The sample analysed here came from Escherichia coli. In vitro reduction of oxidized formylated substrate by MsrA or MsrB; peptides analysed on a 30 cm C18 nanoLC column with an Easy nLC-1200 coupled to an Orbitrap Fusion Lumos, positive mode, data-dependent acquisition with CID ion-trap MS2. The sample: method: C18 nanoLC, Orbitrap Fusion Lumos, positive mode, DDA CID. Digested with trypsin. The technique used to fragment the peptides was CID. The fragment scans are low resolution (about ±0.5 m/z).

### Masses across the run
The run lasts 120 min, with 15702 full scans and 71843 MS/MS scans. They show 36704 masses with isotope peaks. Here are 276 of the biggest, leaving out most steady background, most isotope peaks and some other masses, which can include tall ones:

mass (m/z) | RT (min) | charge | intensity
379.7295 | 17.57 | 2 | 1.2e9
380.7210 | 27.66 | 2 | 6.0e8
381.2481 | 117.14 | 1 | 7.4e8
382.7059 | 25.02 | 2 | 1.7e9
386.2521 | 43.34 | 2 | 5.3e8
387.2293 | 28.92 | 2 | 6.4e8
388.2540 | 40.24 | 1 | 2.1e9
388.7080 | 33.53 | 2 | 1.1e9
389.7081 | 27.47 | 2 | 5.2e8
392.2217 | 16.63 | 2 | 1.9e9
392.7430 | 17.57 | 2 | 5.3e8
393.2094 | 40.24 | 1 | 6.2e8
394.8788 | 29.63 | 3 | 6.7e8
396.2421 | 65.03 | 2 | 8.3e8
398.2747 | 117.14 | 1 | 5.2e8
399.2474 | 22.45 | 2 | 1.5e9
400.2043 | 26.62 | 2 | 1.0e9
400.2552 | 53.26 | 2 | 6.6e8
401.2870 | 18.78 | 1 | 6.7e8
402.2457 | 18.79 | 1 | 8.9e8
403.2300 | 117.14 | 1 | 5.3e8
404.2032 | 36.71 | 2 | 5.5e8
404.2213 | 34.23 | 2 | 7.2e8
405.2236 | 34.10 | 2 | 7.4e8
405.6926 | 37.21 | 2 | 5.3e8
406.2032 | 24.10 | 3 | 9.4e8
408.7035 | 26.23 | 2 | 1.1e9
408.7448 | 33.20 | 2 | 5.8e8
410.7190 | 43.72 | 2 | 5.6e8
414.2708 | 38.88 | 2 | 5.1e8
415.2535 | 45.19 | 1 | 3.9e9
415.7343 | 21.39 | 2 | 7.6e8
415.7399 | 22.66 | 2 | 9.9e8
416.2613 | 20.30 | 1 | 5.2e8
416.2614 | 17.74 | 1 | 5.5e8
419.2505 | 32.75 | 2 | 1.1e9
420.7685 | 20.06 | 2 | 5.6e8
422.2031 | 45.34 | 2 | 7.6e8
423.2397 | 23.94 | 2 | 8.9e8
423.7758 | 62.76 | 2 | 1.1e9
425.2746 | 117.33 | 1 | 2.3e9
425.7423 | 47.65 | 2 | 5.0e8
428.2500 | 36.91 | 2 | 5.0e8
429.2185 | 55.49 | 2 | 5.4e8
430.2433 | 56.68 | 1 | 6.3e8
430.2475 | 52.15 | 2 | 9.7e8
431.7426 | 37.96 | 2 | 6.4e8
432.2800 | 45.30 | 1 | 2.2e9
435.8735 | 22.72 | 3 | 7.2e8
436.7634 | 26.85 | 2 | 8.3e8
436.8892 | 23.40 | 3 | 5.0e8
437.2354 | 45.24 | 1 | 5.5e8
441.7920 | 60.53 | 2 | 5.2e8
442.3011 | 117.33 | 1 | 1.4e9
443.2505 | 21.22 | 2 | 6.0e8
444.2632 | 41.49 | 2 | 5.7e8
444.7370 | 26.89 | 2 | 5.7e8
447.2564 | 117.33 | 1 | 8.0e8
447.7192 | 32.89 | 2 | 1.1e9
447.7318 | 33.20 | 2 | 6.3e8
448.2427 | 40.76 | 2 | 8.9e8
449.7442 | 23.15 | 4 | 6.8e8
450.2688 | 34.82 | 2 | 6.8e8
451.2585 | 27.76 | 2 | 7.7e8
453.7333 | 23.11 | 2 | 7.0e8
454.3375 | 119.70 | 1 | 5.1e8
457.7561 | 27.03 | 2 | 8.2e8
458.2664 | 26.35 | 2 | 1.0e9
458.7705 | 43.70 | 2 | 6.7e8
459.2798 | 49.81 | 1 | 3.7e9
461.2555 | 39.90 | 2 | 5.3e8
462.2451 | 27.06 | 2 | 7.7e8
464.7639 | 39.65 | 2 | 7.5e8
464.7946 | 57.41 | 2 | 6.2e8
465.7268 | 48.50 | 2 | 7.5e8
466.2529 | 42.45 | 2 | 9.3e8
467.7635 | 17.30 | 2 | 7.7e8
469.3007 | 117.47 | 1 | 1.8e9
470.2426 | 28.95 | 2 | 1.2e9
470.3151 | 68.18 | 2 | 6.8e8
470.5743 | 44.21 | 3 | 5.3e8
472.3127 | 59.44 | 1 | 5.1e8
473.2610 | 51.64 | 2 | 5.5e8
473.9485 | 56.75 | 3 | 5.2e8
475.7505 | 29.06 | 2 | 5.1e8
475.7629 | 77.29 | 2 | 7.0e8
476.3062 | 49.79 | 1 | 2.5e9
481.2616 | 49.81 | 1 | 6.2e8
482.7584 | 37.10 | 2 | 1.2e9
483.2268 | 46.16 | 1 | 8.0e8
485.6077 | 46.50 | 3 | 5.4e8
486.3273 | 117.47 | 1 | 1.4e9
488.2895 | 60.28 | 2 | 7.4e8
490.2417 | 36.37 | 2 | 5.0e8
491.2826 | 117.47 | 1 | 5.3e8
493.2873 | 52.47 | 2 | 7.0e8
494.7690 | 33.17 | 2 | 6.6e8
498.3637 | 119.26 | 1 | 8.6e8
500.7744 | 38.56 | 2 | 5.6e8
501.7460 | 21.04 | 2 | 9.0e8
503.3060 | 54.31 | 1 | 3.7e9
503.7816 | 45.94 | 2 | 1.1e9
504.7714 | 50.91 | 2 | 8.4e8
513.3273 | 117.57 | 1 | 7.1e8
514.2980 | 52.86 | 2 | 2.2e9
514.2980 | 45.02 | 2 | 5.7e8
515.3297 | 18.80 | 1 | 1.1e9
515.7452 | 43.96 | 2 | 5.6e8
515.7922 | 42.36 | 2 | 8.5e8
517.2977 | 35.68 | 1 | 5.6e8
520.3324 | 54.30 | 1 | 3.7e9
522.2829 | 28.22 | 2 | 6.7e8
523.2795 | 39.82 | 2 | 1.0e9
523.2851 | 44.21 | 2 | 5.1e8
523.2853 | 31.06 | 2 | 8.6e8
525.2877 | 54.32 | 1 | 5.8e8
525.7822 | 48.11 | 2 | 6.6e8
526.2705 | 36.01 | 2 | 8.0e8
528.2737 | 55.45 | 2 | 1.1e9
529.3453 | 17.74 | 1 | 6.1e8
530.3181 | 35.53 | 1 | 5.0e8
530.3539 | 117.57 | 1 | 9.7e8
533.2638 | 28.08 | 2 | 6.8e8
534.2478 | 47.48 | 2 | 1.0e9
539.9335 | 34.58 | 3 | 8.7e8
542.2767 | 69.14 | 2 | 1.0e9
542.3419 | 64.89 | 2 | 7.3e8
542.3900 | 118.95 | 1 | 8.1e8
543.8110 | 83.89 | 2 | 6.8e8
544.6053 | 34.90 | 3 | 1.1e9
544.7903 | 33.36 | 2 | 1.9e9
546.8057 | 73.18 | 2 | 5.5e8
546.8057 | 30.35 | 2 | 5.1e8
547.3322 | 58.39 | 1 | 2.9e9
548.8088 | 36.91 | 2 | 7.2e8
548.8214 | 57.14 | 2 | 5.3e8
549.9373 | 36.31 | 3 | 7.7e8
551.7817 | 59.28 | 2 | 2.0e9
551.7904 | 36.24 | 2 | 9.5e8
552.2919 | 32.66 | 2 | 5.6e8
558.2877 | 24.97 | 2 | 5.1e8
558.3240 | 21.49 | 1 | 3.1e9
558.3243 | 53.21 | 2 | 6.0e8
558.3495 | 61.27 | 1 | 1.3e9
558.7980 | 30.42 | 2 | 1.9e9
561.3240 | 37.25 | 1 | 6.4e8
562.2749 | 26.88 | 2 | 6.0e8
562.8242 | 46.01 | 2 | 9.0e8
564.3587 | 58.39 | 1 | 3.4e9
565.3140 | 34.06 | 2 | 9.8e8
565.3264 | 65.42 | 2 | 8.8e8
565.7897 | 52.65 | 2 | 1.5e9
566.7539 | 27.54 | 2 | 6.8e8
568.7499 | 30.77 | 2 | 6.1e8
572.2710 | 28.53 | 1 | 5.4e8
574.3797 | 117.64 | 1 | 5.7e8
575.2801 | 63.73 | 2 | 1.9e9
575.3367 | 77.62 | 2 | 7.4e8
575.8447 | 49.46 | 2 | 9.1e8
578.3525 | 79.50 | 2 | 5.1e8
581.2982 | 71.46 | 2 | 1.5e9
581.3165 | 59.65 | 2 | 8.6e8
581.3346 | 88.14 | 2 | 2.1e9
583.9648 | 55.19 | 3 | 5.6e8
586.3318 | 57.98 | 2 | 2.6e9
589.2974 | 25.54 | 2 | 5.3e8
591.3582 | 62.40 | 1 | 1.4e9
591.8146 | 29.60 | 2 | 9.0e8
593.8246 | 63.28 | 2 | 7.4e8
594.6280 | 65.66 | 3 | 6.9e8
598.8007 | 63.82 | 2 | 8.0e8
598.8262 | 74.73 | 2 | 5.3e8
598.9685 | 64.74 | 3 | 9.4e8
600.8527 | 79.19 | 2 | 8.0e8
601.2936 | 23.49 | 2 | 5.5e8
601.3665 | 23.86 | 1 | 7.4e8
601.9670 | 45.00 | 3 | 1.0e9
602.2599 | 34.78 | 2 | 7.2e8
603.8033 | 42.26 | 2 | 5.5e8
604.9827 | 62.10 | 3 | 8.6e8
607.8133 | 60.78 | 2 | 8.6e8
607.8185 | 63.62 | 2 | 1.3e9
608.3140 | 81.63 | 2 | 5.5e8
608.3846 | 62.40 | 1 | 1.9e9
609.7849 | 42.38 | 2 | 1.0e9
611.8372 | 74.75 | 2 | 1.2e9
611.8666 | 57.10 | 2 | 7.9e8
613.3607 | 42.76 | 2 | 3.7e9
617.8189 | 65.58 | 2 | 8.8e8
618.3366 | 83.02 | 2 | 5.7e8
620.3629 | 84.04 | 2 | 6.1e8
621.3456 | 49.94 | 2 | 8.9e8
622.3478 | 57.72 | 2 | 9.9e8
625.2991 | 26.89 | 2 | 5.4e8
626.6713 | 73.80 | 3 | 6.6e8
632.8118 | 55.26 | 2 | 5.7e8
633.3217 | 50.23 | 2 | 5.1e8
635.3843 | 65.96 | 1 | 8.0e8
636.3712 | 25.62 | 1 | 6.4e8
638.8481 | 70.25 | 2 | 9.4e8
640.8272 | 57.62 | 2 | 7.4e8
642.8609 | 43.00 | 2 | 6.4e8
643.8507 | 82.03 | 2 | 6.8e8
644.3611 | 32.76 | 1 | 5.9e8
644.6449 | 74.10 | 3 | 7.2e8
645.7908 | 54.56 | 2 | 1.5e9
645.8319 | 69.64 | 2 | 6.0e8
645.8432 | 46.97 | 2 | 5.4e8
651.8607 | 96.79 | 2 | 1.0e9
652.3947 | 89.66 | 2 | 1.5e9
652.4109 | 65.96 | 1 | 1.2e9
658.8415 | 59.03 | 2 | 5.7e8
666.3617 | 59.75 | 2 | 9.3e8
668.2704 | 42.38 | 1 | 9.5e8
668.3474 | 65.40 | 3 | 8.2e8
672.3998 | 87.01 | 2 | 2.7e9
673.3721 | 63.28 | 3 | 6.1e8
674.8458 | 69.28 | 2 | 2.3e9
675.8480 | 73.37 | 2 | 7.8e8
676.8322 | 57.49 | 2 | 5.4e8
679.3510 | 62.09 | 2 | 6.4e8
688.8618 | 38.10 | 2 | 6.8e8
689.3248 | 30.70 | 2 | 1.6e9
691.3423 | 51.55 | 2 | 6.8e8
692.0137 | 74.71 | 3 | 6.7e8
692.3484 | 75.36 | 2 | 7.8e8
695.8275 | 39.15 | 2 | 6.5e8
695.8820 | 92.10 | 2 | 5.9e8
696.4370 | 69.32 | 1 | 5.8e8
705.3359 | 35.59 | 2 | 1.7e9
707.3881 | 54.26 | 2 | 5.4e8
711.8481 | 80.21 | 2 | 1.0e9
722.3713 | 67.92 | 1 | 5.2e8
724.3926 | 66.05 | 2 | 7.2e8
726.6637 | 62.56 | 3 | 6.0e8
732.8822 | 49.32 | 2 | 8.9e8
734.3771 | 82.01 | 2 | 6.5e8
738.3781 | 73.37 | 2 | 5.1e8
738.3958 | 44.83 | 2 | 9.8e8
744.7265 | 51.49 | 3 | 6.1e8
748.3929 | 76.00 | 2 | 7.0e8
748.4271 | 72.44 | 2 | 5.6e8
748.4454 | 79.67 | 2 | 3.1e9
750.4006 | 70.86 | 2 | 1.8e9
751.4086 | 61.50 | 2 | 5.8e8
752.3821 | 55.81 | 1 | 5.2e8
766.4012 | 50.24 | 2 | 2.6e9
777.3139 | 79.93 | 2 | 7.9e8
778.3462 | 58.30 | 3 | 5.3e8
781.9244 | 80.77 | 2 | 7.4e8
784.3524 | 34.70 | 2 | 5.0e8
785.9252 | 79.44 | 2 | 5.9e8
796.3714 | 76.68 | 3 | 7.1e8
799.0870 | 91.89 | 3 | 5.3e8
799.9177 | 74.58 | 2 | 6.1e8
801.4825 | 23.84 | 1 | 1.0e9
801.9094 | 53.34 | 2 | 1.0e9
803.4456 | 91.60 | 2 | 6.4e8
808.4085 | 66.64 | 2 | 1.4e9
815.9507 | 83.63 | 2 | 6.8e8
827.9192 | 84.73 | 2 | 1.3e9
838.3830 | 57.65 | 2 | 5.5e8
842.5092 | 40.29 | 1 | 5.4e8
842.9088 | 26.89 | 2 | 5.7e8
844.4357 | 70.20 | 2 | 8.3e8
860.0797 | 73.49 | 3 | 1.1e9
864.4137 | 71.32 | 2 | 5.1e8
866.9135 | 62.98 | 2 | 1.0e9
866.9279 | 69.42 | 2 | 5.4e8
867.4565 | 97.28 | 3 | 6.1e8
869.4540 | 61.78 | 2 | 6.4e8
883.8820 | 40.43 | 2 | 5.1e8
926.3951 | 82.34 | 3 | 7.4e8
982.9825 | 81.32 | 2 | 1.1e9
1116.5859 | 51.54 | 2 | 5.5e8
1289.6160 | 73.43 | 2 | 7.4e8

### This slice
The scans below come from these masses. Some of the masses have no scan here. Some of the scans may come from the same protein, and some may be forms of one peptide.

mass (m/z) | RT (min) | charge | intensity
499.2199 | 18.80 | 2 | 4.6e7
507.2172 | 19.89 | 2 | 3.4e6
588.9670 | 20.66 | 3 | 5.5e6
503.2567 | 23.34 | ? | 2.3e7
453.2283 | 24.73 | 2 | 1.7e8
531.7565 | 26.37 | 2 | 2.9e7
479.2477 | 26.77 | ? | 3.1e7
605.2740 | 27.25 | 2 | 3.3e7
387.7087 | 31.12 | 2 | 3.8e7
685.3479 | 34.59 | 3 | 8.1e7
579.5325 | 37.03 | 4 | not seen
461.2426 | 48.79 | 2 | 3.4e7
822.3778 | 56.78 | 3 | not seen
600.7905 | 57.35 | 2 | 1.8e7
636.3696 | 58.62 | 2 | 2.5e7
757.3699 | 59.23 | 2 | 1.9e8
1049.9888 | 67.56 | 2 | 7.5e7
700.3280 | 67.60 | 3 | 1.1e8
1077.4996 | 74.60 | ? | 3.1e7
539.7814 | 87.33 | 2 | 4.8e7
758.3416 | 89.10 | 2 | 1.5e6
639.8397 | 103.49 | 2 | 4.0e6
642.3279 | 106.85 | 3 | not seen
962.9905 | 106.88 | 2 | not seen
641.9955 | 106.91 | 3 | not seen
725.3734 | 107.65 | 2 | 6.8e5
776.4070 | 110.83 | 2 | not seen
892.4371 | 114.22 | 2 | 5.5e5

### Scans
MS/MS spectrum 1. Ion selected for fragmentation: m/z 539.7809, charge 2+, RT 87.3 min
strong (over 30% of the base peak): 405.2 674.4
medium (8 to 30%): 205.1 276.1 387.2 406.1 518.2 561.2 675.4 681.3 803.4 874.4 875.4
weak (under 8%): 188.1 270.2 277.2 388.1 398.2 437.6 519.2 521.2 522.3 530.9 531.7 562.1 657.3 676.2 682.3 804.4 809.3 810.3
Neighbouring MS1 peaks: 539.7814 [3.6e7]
Peptide: VAVQYIEAW
P(correct): 0.99
Assignments: y1 at 205.1, y2 at 276.1, y3 at 405.2, y4 at 518.2, y5 at 681.3, y6 at 809.3, b3 at 270.2, b4 at 398.2, b5 at 561.2, b6 at 674.4, b7 at 803.4, b8 at 874.4, y1-NH3 at 188.1, y3-H2O at 387.2, b6-NH3 at 657.3, precursor-H2O++ at 530.9, y3-H2O 13C at 388.1, y3 13C at 406.1, y4 13C at 519.2, b5 13C at 562.1, b6 13C at 675.4, y5 13C at 682.3, b7 13C at 804.4, y6 13C at 810.3, b8 13C at 875.4

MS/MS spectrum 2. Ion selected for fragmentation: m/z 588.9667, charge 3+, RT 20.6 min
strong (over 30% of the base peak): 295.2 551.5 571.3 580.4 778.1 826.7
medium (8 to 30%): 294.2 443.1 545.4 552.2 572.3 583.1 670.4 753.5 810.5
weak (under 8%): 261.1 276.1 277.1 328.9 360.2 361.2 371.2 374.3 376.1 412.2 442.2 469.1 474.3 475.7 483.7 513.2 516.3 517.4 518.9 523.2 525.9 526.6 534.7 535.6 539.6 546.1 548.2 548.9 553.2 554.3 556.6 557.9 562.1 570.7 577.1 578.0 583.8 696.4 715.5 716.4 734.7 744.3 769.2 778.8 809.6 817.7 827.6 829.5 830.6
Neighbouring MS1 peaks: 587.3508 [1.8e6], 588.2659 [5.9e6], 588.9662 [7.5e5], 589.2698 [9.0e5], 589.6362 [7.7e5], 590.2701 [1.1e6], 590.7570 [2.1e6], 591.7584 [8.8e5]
Peptide: IPSKDEEHNNQVLNK
P(correct): 0.99
Assignments: y2 at 261.1, y3 at 374.3, y6 at 715.5, y7 at 829.5, y13++ at 778.1, y14++ at 826.7, y14+++ at 551.5, y14-H2O+++ at 545.4, b6 or y11++ at 670.4, y7 13C at 830.6

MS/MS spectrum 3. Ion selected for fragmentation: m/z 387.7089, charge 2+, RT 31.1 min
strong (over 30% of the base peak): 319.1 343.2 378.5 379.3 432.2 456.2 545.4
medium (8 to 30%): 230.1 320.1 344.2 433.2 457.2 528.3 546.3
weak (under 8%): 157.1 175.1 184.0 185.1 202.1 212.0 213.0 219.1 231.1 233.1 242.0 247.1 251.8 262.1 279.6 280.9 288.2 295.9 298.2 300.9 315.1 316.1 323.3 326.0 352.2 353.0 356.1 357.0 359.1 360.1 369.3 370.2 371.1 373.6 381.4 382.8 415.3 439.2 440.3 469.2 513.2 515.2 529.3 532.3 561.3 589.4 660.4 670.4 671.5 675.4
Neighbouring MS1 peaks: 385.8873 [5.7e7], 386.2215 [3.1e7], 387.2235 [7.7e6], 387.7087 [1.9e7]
Peptide: NDILGSR
P(correct): 0.99
Assignments: y1 at 175.1, y2 at 262.1, y3 at 319.1, y4 at 432.2, y5 at 545.4, y6 at 660.4, b2 at 230.1, b3 at 343.2, b4 at 456.2, b5 at 513.2, y1-H2O at 157.1, y5-NH3 at 528.3, b2-H2O at 212.0, b3-NH3 at 326.0, b4-NH3 at 439.2, a2 at 202.1, a3 at 315.1, precursor-H2O++ at 378.5, y4 13C at 433.2, b4-NH3 13C at 440.3, b4 13C at 457.2, y5-NH3 13C at 529.3, y5 13C at 546.3

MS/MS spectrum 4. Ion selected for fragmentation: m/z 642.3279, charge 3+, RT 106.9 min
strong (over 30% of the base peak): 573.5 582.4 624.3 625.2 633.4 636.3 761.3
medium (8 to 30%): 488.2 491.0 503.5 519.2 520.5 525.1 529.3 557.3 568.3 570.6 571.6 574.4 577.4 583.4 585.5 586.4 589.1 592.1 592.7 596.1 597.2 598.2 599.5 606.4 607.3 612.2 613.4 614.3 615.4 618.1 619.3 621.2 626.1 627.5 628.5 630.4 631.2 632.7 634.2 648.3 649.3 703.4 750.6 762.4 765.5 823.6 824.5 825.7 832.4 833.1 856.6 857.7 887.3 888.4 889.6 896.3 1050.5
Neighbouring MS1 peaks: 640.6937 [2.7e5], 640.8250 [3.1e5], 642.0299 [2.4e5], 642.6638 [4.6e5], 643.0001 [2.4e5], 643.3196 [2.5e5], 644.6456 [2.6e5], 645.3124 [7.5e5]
Peptide: LFFDNQLATLLEDQEK picked at isotope +1
P(correct): 0.90
Assignments: y4 at 519.2, y5 at 648.3, y6 at 761.3, y8++ at 488.2, y14++ at 832.4, b6 at 765.5, b9 at 1050.5, b10++ at 582.4, b12++ at 703.4, b15++ at 889.6, b10-H2O++ at 573.5, precursor-H2O+++ at 636.3, y5 13C at 649.3, y6 13C at 762.4

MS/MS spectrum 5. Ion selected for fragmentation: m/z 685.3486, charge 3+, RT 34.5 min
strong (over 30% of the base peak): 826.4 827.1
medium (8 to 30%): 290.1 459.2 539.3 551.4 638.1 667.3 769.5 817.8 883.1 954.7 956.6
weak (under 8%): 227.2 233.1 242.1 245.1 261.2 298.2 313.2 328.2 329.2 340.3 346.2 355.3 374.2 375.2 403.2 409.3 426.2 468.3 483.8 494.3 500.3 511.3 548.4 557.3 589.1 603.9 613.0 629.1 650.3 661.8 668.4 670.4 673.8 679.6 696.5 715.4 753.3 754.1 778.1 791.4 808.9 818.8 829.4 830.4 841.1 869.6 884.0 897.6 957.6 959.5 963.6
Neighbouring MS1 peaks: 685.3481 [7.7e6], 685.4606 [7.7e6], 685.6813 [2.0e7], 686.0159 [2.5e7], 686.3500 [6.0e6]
Compared with scan 2, the neutral mass is about 289.15 Da heavier. The peaks in common include scan 2's y2, y3, y7, y13++, y14++ and y14+++.
Peptide: AAFIPSKDEEHNNQVLNK
P(correct): 0.99
Assignments: y2 at 261.2, y3 at 374.2, y7 at 829.4, y9++ at 548.4, y13++ at 778.1, y14++ at 826.4, y14+++ at 551.4, y15++ at 883.1, y16++ at 956.6, y16+++ at 638.1, b3 at 290.1, b4 at 403.2, b9 at 959.5, b14++ at 791.4, b15++ at 841.1, b16++ at 897.6, b17++ at 954.7, y9-H2O++ at 539.3, y14-H2O++ or y14-NH3++ at 817.8

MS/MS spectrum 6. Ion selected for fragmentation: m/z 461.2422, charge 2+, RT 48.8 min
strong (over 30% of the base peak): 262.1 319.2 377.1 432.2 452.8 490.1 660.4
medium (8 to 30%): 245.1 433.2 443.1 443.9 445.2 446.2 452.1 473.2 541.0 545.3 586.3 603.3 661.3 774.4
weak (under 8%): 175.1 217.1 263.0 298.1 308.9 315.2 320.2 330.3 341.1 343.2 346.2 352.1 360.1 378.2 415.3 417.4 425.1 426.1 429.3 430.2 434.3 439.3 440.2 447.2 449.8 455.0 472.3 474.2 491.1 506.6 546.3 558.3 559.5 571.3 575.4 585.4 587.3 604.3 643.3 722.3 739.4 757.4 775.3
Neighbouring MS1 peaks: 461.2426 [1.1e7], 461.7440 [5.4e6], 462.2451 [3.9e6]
Against scan 3, this peptide measures about 147.07 Da heavier. Shared peaks include that scan's y1, y3, y4, y5 and y6. Moved by the same mass: that scan's b2 to 377.1 (b3 here), b3 to 490.1 (b4 here), b4 to 603.3 (b5 here).
Peptide: FNDILGSR
P(correct): 0.99
Assignments: y1 at 175.1, y3 at 319.2, y4 at 432.2, y5 at 545.3, y6 at 660.4, y7 at 774.4, b3 at 377.1, b4 at 490.1, b5 at 603.3, y4-NH3 at 415.3, y7-NH3 at 757.4, b3-NH3 at 360.1, b4-NH3 at 473.2, b5-NH3 at 586.3, b2-NH3 or y2-NH3 at 245.1, y2 or b2 at 262.1, precursor-H2O++ at 452.1, b3 13C at 378.2, y4 13C at 433.2, b4-NH3 13C at 474.2, b4 13C at 491.1, y5 13C at 546.3, b5-NH3 13C at 587.3, b5 13C at 604.3, y6 13C at 661.3, y7 13C at 775.3

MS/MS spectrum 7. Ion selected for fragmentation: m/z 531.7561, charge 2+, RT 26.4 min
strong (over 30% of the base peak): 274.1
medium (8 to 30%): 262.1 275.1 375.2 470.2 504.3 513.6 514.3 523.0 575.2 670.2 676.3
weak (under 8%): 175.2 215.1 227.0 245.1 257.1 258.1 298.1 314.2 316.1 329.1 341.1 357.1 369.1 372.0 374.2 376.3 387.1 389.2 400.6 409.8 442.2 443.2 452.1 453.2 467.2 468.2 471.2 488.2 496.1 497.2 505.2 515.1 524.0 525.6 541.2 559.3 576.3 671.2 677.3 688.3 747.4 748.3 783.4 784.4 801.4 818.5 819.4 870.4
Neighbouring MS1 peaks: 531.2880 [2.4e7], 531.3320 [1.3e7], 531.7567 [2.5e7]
Peptide: EDAATAEISR
P(correct): 0.99
Assignments: y1 at 175.2, y2 at 262.1, y3 at 375.2, y4 at 504.3, y5 at 575.2, y6 at 676.3, y7 at 747.4, y8 at 818.5, b4 at 387.1, b3-H2O at 298.1, b4-H2O at 369.1, b5-H2O at 470.2, b6-H2O at 541.2, b7-H2O at 670.2, b8-H2O at 783.4, precursor-H2O++ at 523.0, y3 13C at 376.3, b5-H2O 13C at 471.2, y4 13C at 505.2, y5 13C at 576.3, b7-H2O 13C at 671.2, y6 13C at 677.3, y7 13C at 748.3, b8-H2O 13C at 784.4, y8 13C at 819.4

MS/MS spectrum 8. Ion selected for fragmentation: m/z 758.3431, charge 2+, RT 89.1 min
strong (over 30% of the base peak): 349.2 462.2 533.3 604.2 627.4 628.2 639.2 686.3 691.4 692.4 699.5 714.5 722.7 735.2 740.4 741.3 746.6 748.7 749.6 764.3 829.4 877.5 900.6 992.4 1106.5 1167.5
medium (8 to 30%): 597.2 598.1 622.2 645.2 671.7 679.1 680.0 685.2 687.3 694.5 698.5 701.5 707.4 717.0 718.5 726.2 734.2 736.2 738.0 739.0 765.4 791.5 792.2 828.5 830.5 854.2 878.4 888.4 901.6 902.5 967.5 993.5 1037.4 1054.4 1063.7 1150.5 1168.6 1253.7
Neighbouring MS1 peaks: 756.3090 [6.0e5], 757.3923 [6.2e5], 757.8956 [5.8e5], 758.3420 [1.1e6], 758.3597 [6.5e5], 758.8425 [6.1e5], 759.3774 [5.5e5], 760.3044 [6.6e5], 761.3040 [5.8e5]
Peptide: FDFNDIC(cam)AAISDK
P(correct): 0.99
Assignments: y3 at 349.2, y4 at 462.2, y5 at 533.3, y6 at 604.2, y7 at 764.3, y8 at 877.5, y9 at 992.4, y10 at 1106.5, y11 at 1253.7, y11++ at 627.4, b5 at 639.2, b9 at 1054.4, b10 at 1167.5, b5-NH3 at 622.2, b6-H2O at 734.2, b9-NH3 at 1037.4, b10-NH3 at 1150.5, precursor-H2O++ at 749.6, y7 13C at 765.4, y8 13C at 878.4, y9 13C at 993.5, b10 13C at 1168.6

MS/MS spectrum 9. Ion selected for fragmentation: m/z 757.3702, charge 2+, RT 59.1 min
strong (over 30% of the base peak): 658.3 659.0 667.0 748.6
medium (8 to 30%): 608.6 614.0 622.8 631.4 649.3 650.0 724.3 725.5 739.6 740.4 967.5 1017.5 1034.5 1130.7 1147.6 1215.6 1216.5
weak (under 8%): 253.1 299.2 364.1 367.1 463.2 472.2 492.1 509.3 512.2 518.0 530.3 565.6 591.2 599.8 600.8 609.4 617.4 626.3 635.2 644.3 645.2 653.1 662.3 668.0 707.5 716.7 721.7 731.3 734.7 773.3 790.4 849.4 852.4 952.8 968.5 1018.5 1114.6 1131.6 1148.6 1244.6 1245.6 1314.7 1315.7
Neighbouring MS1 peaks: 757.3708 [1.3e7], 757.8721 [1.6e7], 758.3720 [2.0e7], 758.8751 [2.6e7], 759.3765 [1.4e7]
Peptide: QAVTM(ox)DKPFLNAY
P(correct): 0.99
Assignments: y2 at 253.1, y3 at 367.1, y6 at 724.3, y7 at 852.4, y8 at 967.5, y9 at 1114.6, y10 at 1215.6, y10++ at 608.6, y11++ at 658.3, b3 at 299.2, b6 at 662.3, b7 at 790.4, b9 at 1034.5, b10 at 1147.6, b11++ at 631.4, b12++ at 667.0, y4-NH3 at 463.2, b5-NH3 at 530.3, b6-H2O at 644.3, b7-NH3 at 773.3, b9-NH3 at 1017.5, b10-NH3 at 1130.7, b11-NH3 at 1244.6, b12-NH3 at 1315.7, precursor-H2O++ at 748.6, y8 13C at 968.5, b9-NH3 13C at 1018.5, b10-NH3 13C at 1131.6, b10 13C at 1148.6, y10 13C at 1216.5, b11-NH3 13C at 1245.6

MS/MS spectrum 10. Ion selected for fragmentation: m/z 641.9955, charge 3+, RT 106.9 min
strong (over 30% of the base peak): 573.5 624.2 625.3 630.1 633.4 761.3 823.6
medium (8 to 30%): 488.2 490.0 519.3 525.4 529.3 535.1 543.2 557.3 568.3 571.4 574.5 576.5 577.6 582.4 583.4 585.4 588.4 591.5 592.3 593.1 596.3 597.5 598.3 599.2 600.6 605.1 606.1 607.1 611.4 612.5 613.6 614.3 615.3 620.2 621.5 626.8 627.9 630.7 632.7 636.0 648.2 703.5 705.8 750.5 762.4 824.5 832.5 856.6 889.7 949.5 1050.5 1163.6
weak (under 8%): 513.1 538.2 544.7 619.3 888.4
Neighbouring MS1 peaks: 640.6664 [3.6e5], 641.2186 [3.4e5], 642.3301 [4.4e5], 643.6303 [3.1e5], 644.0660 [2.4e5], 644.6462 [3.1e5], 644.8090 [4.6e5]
Peptide: LFFDNQLATLLEDQEK
P(correct): 0.90
Assignments: y4 at 519.3, y5 at 648.2, y6 at 761.3, y8++ at 488.2, y14++ at 832.5, b8 at 949.5, b9 at 1050.5, b10 at 1163.6, b10++ at 582.4, b12++ at 703.5, b15++ at 889.7, y14-H2O++ at 823.6, b5-H2O at 619.3, b10-H2O++ at 573.5, b11-H2O++ at 630.1, y6 13C at 762.4

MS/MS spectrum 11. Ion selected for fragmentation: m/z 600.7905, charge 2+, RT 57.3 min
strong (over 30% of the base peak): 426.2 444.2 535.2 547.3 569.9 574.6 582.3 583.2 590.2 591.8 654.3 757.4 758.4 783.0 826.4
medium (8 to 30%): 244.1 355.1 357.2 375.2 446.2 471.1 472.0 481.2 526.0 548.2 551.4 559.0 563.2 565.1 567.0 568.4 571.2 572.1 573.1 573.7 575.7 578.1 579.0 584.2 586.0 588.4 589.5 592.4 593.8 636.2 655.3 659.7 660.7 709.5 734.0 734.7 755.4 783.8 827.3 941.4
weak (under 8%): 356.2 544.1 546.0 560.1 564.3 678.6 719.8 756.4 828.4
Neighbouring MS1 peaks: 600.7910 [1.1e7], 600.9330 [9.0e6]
Peptide: EQDAPITADQL
P(correct): 0.99
Assignments: y3 at 375.2, y4 at 446.2, y5 at 547.3, y7 at 757.4, b4 at 444.2, b6 at 654.3, b7 at 755.4, b8 at 826.4, b9 at 941.4, y3-H2O at 357.2, b3-H2O at 355.1, b4-H2O at 426.2, b6-H2O at 636.2, precursor-H2O++ at 591.8, y5 13C at 548.2, b6 13C at 655.3, b7 13C at 756.4, y7 13C at 758.4, b8 13C at 827.3

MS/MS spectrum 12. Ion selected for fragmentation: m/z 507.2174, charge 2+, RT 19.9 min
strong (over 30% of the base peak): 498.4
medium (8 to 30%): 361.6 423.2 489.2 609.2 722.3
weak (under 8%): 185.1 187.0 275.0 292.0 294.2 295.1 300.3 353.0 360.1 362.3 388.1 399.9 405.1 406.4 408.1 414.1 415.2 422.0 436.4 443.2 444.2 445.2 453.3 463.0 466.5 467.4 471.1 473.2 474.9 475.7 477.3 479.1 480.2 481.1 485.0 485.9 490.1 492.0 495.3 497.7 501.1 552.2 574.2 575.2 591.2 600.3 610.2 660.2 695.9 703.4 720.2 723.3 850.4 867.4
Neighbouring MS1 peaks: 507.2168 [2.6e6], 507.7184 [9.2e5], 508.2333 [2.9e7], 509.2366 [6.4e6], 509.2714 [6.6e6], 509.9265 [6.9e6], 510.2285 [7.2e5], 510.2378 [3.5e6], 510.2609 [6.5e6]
Peptide: QM(diox)LGEEM(ox)K
P(correct): 0.90
Assignments: y2 at 294.2, y3 at 423.2, y4 at 552.2, y5 at 609.2, y6 at 722.3, y6++ at 361.6, y7++ at 443.2, b2-NH3 at 275.0, b3-NH3 at 388.1, b4-H2O at 444.2, b5-NH3 at 574.2, b7-NH3 at 850.4, precursor-H2O++ at 498.4, b5-NH3 13C at 575.2, y5 13C at 610.2, y6 13C at 723.3

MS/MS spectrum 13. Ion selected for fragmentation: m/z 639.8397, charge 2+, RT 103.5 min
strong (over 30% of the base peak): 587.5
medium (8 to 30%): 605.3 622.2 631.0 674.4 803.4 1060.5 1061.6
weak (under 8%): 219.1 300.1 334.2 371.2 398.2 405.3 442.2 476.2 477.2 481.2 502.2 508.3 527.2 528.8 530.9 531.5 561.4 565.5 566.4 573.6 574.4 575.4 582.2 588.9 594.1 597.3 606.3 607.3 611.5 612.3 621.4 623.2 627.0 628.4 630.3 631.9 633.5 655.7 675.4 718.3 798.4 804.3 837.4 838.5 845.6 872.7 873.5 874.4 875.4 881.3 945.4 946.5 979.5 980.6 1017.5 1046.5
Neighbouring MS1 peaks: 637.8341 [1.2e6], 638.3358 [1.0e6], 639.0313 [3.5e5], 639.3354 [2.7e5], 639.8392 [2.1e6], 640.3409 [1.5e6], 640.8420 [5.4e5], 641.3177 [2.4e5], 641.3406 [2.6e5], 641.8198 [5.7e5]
Compared with scan 1, this peptide measures about 200.12 Da heavier. Shared peaks include scan 1's b5, b6, b7 and b8. Shifted by that mass: that scan's y2 to 476.2 (y4 here), y3 to 605.3 (y5 here), y4 to 718.3 (y6 here).
Peptide: VAVQYIEAWIS
P(correct): 0.99
Assignments: y2 at 219.1, y4 at 476.2, y5 at 605.3, y6 at 718.3, b5 at 561.4, b6 at 674.4, b7 at 803.4, b8 at 874.4, b9 at 1060.5, precursor-H2O++ at 631.0, y5 13C at 606.3, b6 13C at 675.4, b7 13C at 804.3, b8 13C at 875.4, b9 13C at 1061.6

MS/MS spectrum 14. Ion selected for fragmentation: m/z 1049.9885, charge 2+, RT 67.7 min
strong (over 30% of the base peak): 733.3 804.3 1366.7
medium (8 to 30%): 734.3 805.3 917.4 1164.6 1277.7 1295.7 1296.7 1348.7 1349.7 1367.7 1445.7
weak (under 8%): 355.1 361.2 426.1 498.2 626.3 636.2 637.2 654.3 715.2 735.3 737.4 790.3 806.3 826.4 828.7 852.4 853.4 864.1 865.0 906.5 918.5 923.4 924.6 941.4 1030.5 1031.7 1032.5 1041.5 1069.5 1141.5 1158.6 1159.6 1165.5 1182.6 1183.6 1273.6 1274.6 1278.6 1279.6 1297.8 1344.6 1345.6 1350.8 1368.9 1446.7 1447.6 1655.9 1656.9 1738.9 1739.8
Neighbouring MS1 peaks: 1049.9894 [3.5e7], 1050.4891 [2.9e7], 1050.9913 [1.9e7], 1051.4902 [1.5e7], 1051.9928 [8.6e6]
Against scan 11, the neutral mass is about 898.40 Da heavier. Shared peaks include that scan's b8 and b9. Shifted by that mass: that scan's y3 to 1273.6 (y11 here), y4 to 1344.6 (y12 here), y5 to 1445.7 (y13 here), y7 to 1655.9 (y15 here).
Peptide: EQDAPITADQLLAPC(cam)DGER
P(correct): 0.99
Assignments: y3 at 361.2, y5 at 636.2, y6 at 733.3, y7 at 804.3, y8 at 917.4, y9 at 1030.5, y10 at 1158.6, y11 at 1273.6, y12 at 1344.6, y13 at 1445.7, y15 at 1655.9, y15++ at 828.7, y16++ at 864.1, b8 at 826.4, b9 at 941.4, b10 at 1069.5, b11 at 1182.6, b12 at 1295.7, b13 at 1366.7, b16 at 1738.9, b4-H2O at 426.1, b7-H2O at 737.4, b9-H2O at 923.4, b11-H2O at 1164.6, b12-H2O at 1277.7, b13-H2O at 1348.7, y6 13C at 734.3, y7 13C at 805.3, y8 13C at 918.5, b9-H2O 13C at 924.6, y9 13C at 1031.7, y10 13C at 1159.6, b11 13C at 1183.6, y11 13C at 1274.6, b12 13C at 1296.7, y12 13C at 1345.6, b13-H2O 13C at 1349.7, b13 13C at 1367.7, y15 13C at 1656.9, b16 13C at 1739.8

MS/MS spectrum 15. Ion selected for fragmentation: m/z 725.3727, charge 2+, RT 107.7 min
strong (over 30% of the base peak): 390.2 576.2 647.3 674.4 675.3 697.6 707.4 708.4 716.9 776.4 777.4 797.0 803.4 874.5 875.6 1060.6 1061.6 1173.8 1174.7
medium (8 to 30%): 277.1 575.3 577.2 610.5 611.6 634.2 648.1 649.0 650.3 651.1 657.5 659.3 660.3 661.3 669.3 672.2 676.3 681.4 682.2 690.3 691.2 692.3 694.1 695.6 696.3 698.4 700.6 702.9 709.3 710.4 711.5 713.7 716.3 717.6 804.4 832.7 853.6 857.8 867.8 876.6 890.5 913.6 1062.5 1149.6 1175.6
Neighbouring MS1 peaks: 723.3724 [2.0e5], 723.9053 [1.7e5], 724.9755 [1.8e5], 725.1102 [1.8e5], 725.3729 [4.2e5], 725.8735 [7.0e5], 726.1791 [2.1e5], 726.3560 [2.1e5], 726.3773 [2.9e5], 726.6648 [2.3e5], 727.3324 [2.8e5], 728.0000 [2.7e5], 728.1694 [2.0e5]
Compared with scan 13, this peptide measures about 171.07 Da heavier. Recurring here: scan 13's b6, b7, b8 and b9. Shifted by that mass: that scan's y2 to 390.2 (y4 here), y4 to 647.3 (y6 here), y5 to 776.4 (y7 here).
Peptide: VAVQYIEAWISGN
P(correct): 0.65
Other candidates: none of these (0.35)
Assignments: y3 at 277.1, y4 at 390.2, y5 at 576.2, y6 at 647.3, y7 at 776.4, b6 at 674.4, b7 at 803.4, b8 at 874.5, b9 at 1060.6, b10 at 1173.8, precursor-H2O++ at 716.3, y7 13C at 777.4, b7 13C at 804.4, b9 13C at 1061.6

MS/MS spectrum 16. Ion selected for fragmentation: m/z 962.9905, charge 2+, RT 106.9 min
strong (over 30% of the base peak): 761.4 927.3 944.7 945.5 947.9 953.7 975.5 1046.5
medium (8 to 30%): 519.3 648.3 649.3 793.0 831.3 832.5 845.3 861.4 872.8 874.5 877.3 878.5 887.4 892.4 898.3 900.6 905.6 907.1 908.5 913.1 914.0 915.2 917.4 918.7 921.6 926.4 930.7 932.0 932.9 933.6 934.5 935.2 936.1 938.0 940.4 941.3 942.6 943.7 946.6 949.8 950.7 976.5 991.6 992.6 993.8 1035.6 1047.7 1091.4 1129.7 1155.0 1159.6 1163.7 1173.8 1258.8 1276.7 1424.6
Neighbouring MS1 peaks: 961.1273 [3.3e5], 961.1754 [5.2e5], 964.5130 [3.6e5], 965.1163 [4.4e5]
Peptide: LFFDNQLATLLEDQEK picked at isotope +1
P(correct): 0.99
Assignments: y4 at 519.3, y5 at 648.3, y6 at 761.4, y7 at 874.5, y8 at 975.5, y9 at 1046.5, y10 at 1159.6, y14++ at 832.5, b7 at 878.5, b10 at 1163.7, b11 at 1276.7, b7-NH3 at 861.4, precursor-H2O++ at 953.7, y5 13C at 649.3, y8 13C at 976.5

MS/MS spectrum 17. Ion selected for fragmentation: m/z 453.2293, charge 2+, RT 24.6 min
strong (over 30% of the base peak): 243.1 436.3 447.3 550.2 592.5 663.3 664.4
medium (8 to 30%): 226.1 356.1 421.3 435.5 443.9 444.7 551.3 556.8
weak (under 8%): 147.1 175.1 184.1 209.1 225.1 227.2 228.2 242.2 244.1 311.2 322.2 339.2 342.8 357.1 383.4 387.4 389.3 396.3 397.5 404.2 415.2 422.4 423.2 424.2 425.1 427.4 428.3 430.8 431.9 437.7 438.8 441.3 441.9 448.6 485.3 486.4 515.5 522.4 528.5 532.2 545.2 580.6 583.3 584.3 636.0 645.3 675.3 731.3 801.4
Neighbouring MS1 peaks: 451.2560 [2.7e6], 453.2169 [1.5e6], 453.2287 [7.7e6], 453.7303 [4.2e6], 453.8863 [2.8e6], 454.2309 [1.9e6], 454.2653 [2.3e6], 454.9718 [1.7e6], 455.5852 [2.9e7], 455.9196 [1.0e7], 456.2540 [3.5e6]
Peptide: NQLEVM(ox)R
P(correct): 0.99
Assignments: y1 at 175.1, y2 at 322.2, y3 at 421.3, y4 at 550.2, y5 at 663.3, y6++ at 396.3, b2 at 243.1, b3 at 356.1, b4 at 485.3, b5 at 584.3, b6 at 731.3, y3-NH3 at 404.2, b2-H2O at 225.1, b2-NH3 at 226.1, b3-NH3 at 339.2, b3 13C at 357.1, y3 13C at 422.4, b4 13C at 486.4, y4 13C at 551.3, y5 13C at 664.4

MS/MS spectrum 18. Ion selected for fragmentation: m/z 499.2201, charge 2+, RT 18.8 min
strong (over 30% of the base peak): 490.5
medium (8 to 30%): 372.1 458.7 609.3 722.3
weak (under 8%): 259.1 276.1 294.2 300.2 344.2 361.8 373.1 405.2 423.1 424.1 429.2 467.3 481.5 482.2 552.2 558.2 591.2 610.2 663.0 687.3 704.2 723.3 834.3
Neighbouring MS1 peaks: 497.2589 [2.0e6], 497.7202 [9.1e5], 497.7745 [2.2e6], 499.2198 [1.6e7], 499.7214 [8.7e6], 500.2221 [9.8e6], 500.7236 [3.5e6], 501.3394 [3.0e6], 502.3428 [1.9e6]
Compared with scan 12, the neutral mass is about 15.99 Da lighter. The peaks in common include scan 12's y2, y3, y4, y5 and y6.
Peptide: QM(ox)LGEEM(ox)K
P(correct): 0.99
Assignments: y2 at 294.2, y3 at 423.1, y4 at 552.2, y5 at 609.3, y6 at 722.3, b2-NH3 at 259.1, b3-NH3 at 372.1, b4-NH3 at 429.2, b5-NH3 at 558.2, precursor-H2O++ at 490.5, b3-NH3 13C at 373.1, y3 13C at 424.1, y5 13C at 610.2, y6 13C at 723.3

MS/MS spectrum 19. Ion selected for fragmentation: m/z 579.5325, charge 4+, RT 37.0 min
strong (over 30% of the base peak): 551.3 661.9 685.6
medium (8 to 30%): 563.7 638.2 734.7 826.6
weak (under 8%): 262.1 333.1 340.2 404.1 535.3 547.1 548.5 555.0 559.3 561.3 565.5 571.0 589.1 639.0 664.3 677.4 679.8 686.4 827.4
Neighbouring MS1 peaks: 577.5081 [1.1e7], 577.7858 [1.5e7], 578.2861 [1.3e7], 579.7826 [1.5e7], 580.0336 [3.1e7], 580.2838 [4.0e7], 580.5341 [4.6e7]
Compared with scan 5, this peptide measures about 261.08 Da heavier. The peaks in common include that scan's y9++, y14++ and y16+++. Moved by the same mass: scan 5's b4 to 664.3 (b7 here).
Peptide: GGM(ox)AAFIPSKDEEHNNQVLNK
P(correct): 0.90
Assignments: y9++ at 548.5, y14++ at 826.6, y15+++ at 589.1, y16+++ at 638.2, y17+++ at 661.9, y18+++ at 685.6, b3 at 262.1, b4 at 333.1, b5 at 404.1, b7 at 664.3, b6 or y14+++ at 551.3

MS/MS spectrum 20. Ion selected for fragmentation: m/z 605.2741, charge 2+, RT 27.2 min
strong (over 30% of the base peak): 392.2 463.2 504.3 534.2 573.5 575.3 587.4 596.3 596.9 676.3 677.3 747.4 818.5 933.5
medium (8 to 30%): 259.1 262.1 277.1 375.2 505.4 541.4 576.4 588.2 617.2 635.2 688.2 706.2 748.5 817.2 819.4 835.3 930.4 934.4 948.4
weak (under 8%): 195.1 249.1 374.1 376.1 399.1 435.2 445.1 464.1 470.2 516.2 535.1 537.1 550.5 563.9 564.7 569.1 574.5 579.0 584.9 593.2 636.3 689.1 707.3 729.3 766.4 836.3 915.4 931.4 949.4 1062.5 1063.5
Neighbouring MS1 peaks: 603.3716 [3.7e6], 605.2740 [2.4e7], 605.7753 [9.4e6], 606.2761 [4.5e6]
Relative to scan 7, the neutral mass is about 147.04 Da heavier. Recurring here: scan 7's y2, y3, y4, y5, y6, y7 and y8. Moved by the same mass: scan 7's b4 to 534.2 (b5 here).
Peptide: M(ox)EDAATAEISR
P(correct): 0.99
Assignments: y2 at 262.1, y3 at 375.2, y4 at 504.3, y5 at 575.3, y6 at 676.3, y7 at 747.4, y8 at 818.5, y9 at 933.5, y10 at 1062.5, b2 at 277.1, b3 at 392.2, b4 at 463.2, b5 at 534.2, b6 at 635.2, b7 at 706.2, b8 at 835.3, b9 at 948.4, y7-H2O at 729.3, y9-H2O at 915.4, b2-H2O at 259.1, b3-H2O at 374.1, b4-H2O at 445.1, b5-H2O at 516.2, b6-H2O at 617.2, b7-H2O at 688.2, b8-H2O at 817.2, b9-H2O at 930.4, a2 at 249.1, a4 at 435.2, precursor-H2O++ at 596.3, y3 13C at 376.1, b4 13C at 464.1, y4 13C at 505.4, b5 13C at 535.1, y5 13C at 576.4, b6 13C at 636.3, y6 13C at 677.3, b7-H2O 13C at 689.1, b7 13C at 707.3, y7 13C at 748.5, y8 13C at 819.4, b8 13C at 836.3, y9 13C at 934.4, b9 13C at 949.4, y10 13C at 1063.5

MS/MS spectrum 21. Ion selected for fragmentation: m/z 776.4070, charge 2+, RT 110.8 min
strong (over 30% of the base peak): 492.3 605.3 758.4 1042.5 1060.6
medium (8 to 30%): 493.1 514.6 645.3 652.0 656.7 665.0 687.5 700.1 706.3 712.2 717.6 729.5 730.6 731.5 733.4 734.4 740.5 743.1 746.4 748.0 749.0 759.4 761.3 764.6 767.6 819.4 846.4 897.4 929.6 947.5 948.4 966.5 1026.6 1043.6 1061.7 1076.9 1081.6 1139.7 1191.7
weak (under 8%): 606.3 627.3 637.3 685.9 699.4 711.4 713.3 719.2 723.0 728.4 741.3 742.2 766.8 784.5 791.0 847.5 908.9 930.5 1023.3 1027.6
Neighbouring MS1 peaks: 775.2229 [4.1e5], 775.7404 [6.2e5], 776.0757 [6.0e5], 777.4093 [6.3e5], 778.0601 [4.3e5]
Peptide: DELIDFLTLPGYR
P(correct): 0.99
Assignments: y4 at 492.3, y5 at 605.3, y6 at 706.3, y7 at 819.4, y8 at 966.5, y9 at 1081.6, b6 at 733.4, b7 at 846.4, b8 at 947.5, b9 at 1060.6, b9-H2O at 1042.5, b10-H2O at 1139.7, precursor-H2O++ at 767.6, y4 13C at 493.1, y5 13C at 606.3, b6 13C at 734.4, b7 13C at 847.5, b8 13C at 948.4, b9-H2O 13C at 1043.6, b9 13C at 1061.7

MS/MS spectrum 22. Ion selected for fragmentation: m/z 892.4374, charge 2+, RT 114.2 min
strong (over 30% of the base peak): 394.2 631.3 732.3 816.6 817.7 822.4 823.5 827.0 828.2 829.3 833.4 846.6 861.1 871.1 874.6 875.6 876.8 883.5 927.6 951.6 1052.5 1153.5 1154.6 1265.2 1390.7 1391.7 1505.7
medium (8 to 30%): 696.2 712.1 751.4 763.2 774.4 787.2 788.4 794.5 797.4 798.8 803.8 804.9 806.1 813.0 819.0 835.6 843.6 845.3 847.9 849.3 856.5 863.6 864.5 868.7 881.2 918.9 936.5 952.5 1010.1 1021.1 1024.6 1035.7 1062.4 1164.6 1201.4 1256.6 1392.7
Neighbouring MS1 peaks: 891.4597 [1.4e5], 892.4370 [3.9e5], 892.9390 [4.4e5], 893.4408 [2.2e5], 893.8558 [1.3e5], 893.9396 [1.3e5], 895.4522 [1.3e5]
Peptide: LM(ox)EQITTSDELIDFL
P(correct): 0.99
Assignments: y3 at 394.2, y8 at 951.6, y9 at 1052.5, y10 at 1153.5, b5 at 631.3, b6 at 732.3, b7 at 833.4, b10 at 1164.6, b12 at 1390.7, b13 at 1505.7, precursor-H2O++ at 883.5, y10 13C at 1154.6, b12 13C at 1391.7

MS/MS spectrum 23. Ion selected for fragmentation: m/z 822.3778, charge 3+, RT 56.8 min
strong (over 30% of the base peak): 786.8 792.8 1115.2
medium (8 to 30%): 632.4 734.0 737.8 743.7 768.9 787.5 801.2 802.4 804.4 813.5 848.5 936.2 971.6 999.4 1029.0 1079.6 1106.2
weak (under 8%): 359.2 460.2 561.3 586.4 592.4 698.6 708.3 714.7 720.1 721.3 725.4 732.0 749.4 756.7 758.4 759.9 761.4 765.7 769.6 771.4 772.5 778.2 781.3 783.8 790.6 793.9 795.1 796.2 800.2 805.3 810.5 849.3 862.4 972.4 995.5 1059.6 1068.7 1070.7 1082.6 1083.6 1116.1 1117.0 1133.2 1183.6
Peptide: SLEANNGHDGTWIAHPGLADTAM(ox)A
P(correct): 0.99
Assignments: y7 at 708.3, y9 at 862.4, y10 at 999.4, y12 at 1183.6, y12++ at 592.4, y22++ at 1133.2, b10 at 995.5, b14++ at 734.0, b15++ at 802.4, b18++ at 936.2, b19++ at 971.6, b20++ at 1029.0, b21++ at 1079.6, b22++ at 1115.2, b22+++ at 743.7, b23+++ at 792.8, b22-H2O++ at 1106.2

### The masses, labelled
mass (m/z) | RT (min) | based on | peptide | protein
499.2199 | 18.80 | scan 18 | QM(ox)LGEEM(ox)K | aceB
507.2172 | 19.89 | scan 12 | QM(diox)LGEEM(ox)K | aceB
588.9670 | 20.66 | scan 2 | IPSKDEEHNNQVLNK | aceB
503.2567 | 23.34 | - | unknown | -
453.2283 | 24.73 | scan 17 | NQLEVM(ox)R | aceB
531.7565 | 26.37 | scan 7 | EDAATAEISR | aceB
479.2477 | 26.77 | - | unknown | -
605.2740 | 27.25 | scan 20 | M(ox)EDAATAEISR | aceB
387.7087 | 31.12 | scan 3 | NDILGSR | aceB
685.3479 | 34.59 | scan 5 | AAFIPSKDEEHNNQVLNK | aceB
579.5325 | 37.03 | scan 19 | GGM(ox)AAFIPSKDEEHNNQVLNK | aceB
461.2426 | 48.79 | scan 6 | FNDILGSR | aceB
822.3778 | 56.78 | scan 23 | SLEANNGHDGTWIAHPGLADTAM(ox)A | aceB
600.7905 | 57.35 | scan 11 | EQDAPITADQL | aceB
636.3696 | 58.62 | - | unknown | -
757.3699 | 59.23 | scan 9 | QAVTM(ox)DKPFLNAY | aceB
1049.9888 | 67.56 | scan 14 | EQDAPITADQLLAPC(cam)DGER | aceB
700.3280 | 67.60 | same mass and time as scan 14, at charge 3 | EQDAPITADQLLAPC(cam)DGER | aceB
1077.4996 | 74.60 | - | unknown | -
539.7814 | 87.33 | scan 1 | VAVQYIEAW | aceB
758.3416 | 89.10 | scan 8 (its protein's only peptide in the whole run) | FDFNDIC(cam)AAISDK | mazG (rests on one peptide)
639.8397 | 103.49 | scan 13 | VAVQYIEAWIS | aceB
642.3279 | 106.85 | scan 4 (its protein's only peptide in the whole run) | LFFDNQLATLLEDQEK picked at isotope +1 | csrD (rests on one peptide)
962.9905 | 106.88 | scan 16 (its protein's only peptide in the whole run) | LFFDNQLATLLEDQEK picked at isotope +1 | csrD (rests on one peptide)
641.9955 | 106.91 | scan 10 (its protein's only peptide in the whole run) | LFFDNQLATLLEDQEK | csrD (rests on one peptide)
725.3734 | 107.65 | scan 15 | VAVQYIEAWISGN (uncertain) | aceB, if the peptide is right
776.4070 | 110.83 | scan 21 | DELIDFLTLPGYR | aceB
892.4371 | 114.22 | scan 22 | LM(ox)EQITTSDELIDFL | aceB

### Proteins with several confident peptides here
- Scans 1, 2, 3, 5, 6, 7, 9, 11, 12, 13, 14, 17, 18, 19, 20, 21, 22 and 23: 17 peptides of Malate synthase A (aceB, P08997). These scans cover residues 299-311, 328-348, 354-377, 379-386, 388-413, 424-434, 445-455, 481-488 and 510-530 of its 533 residues. Scan 15 may belong here too.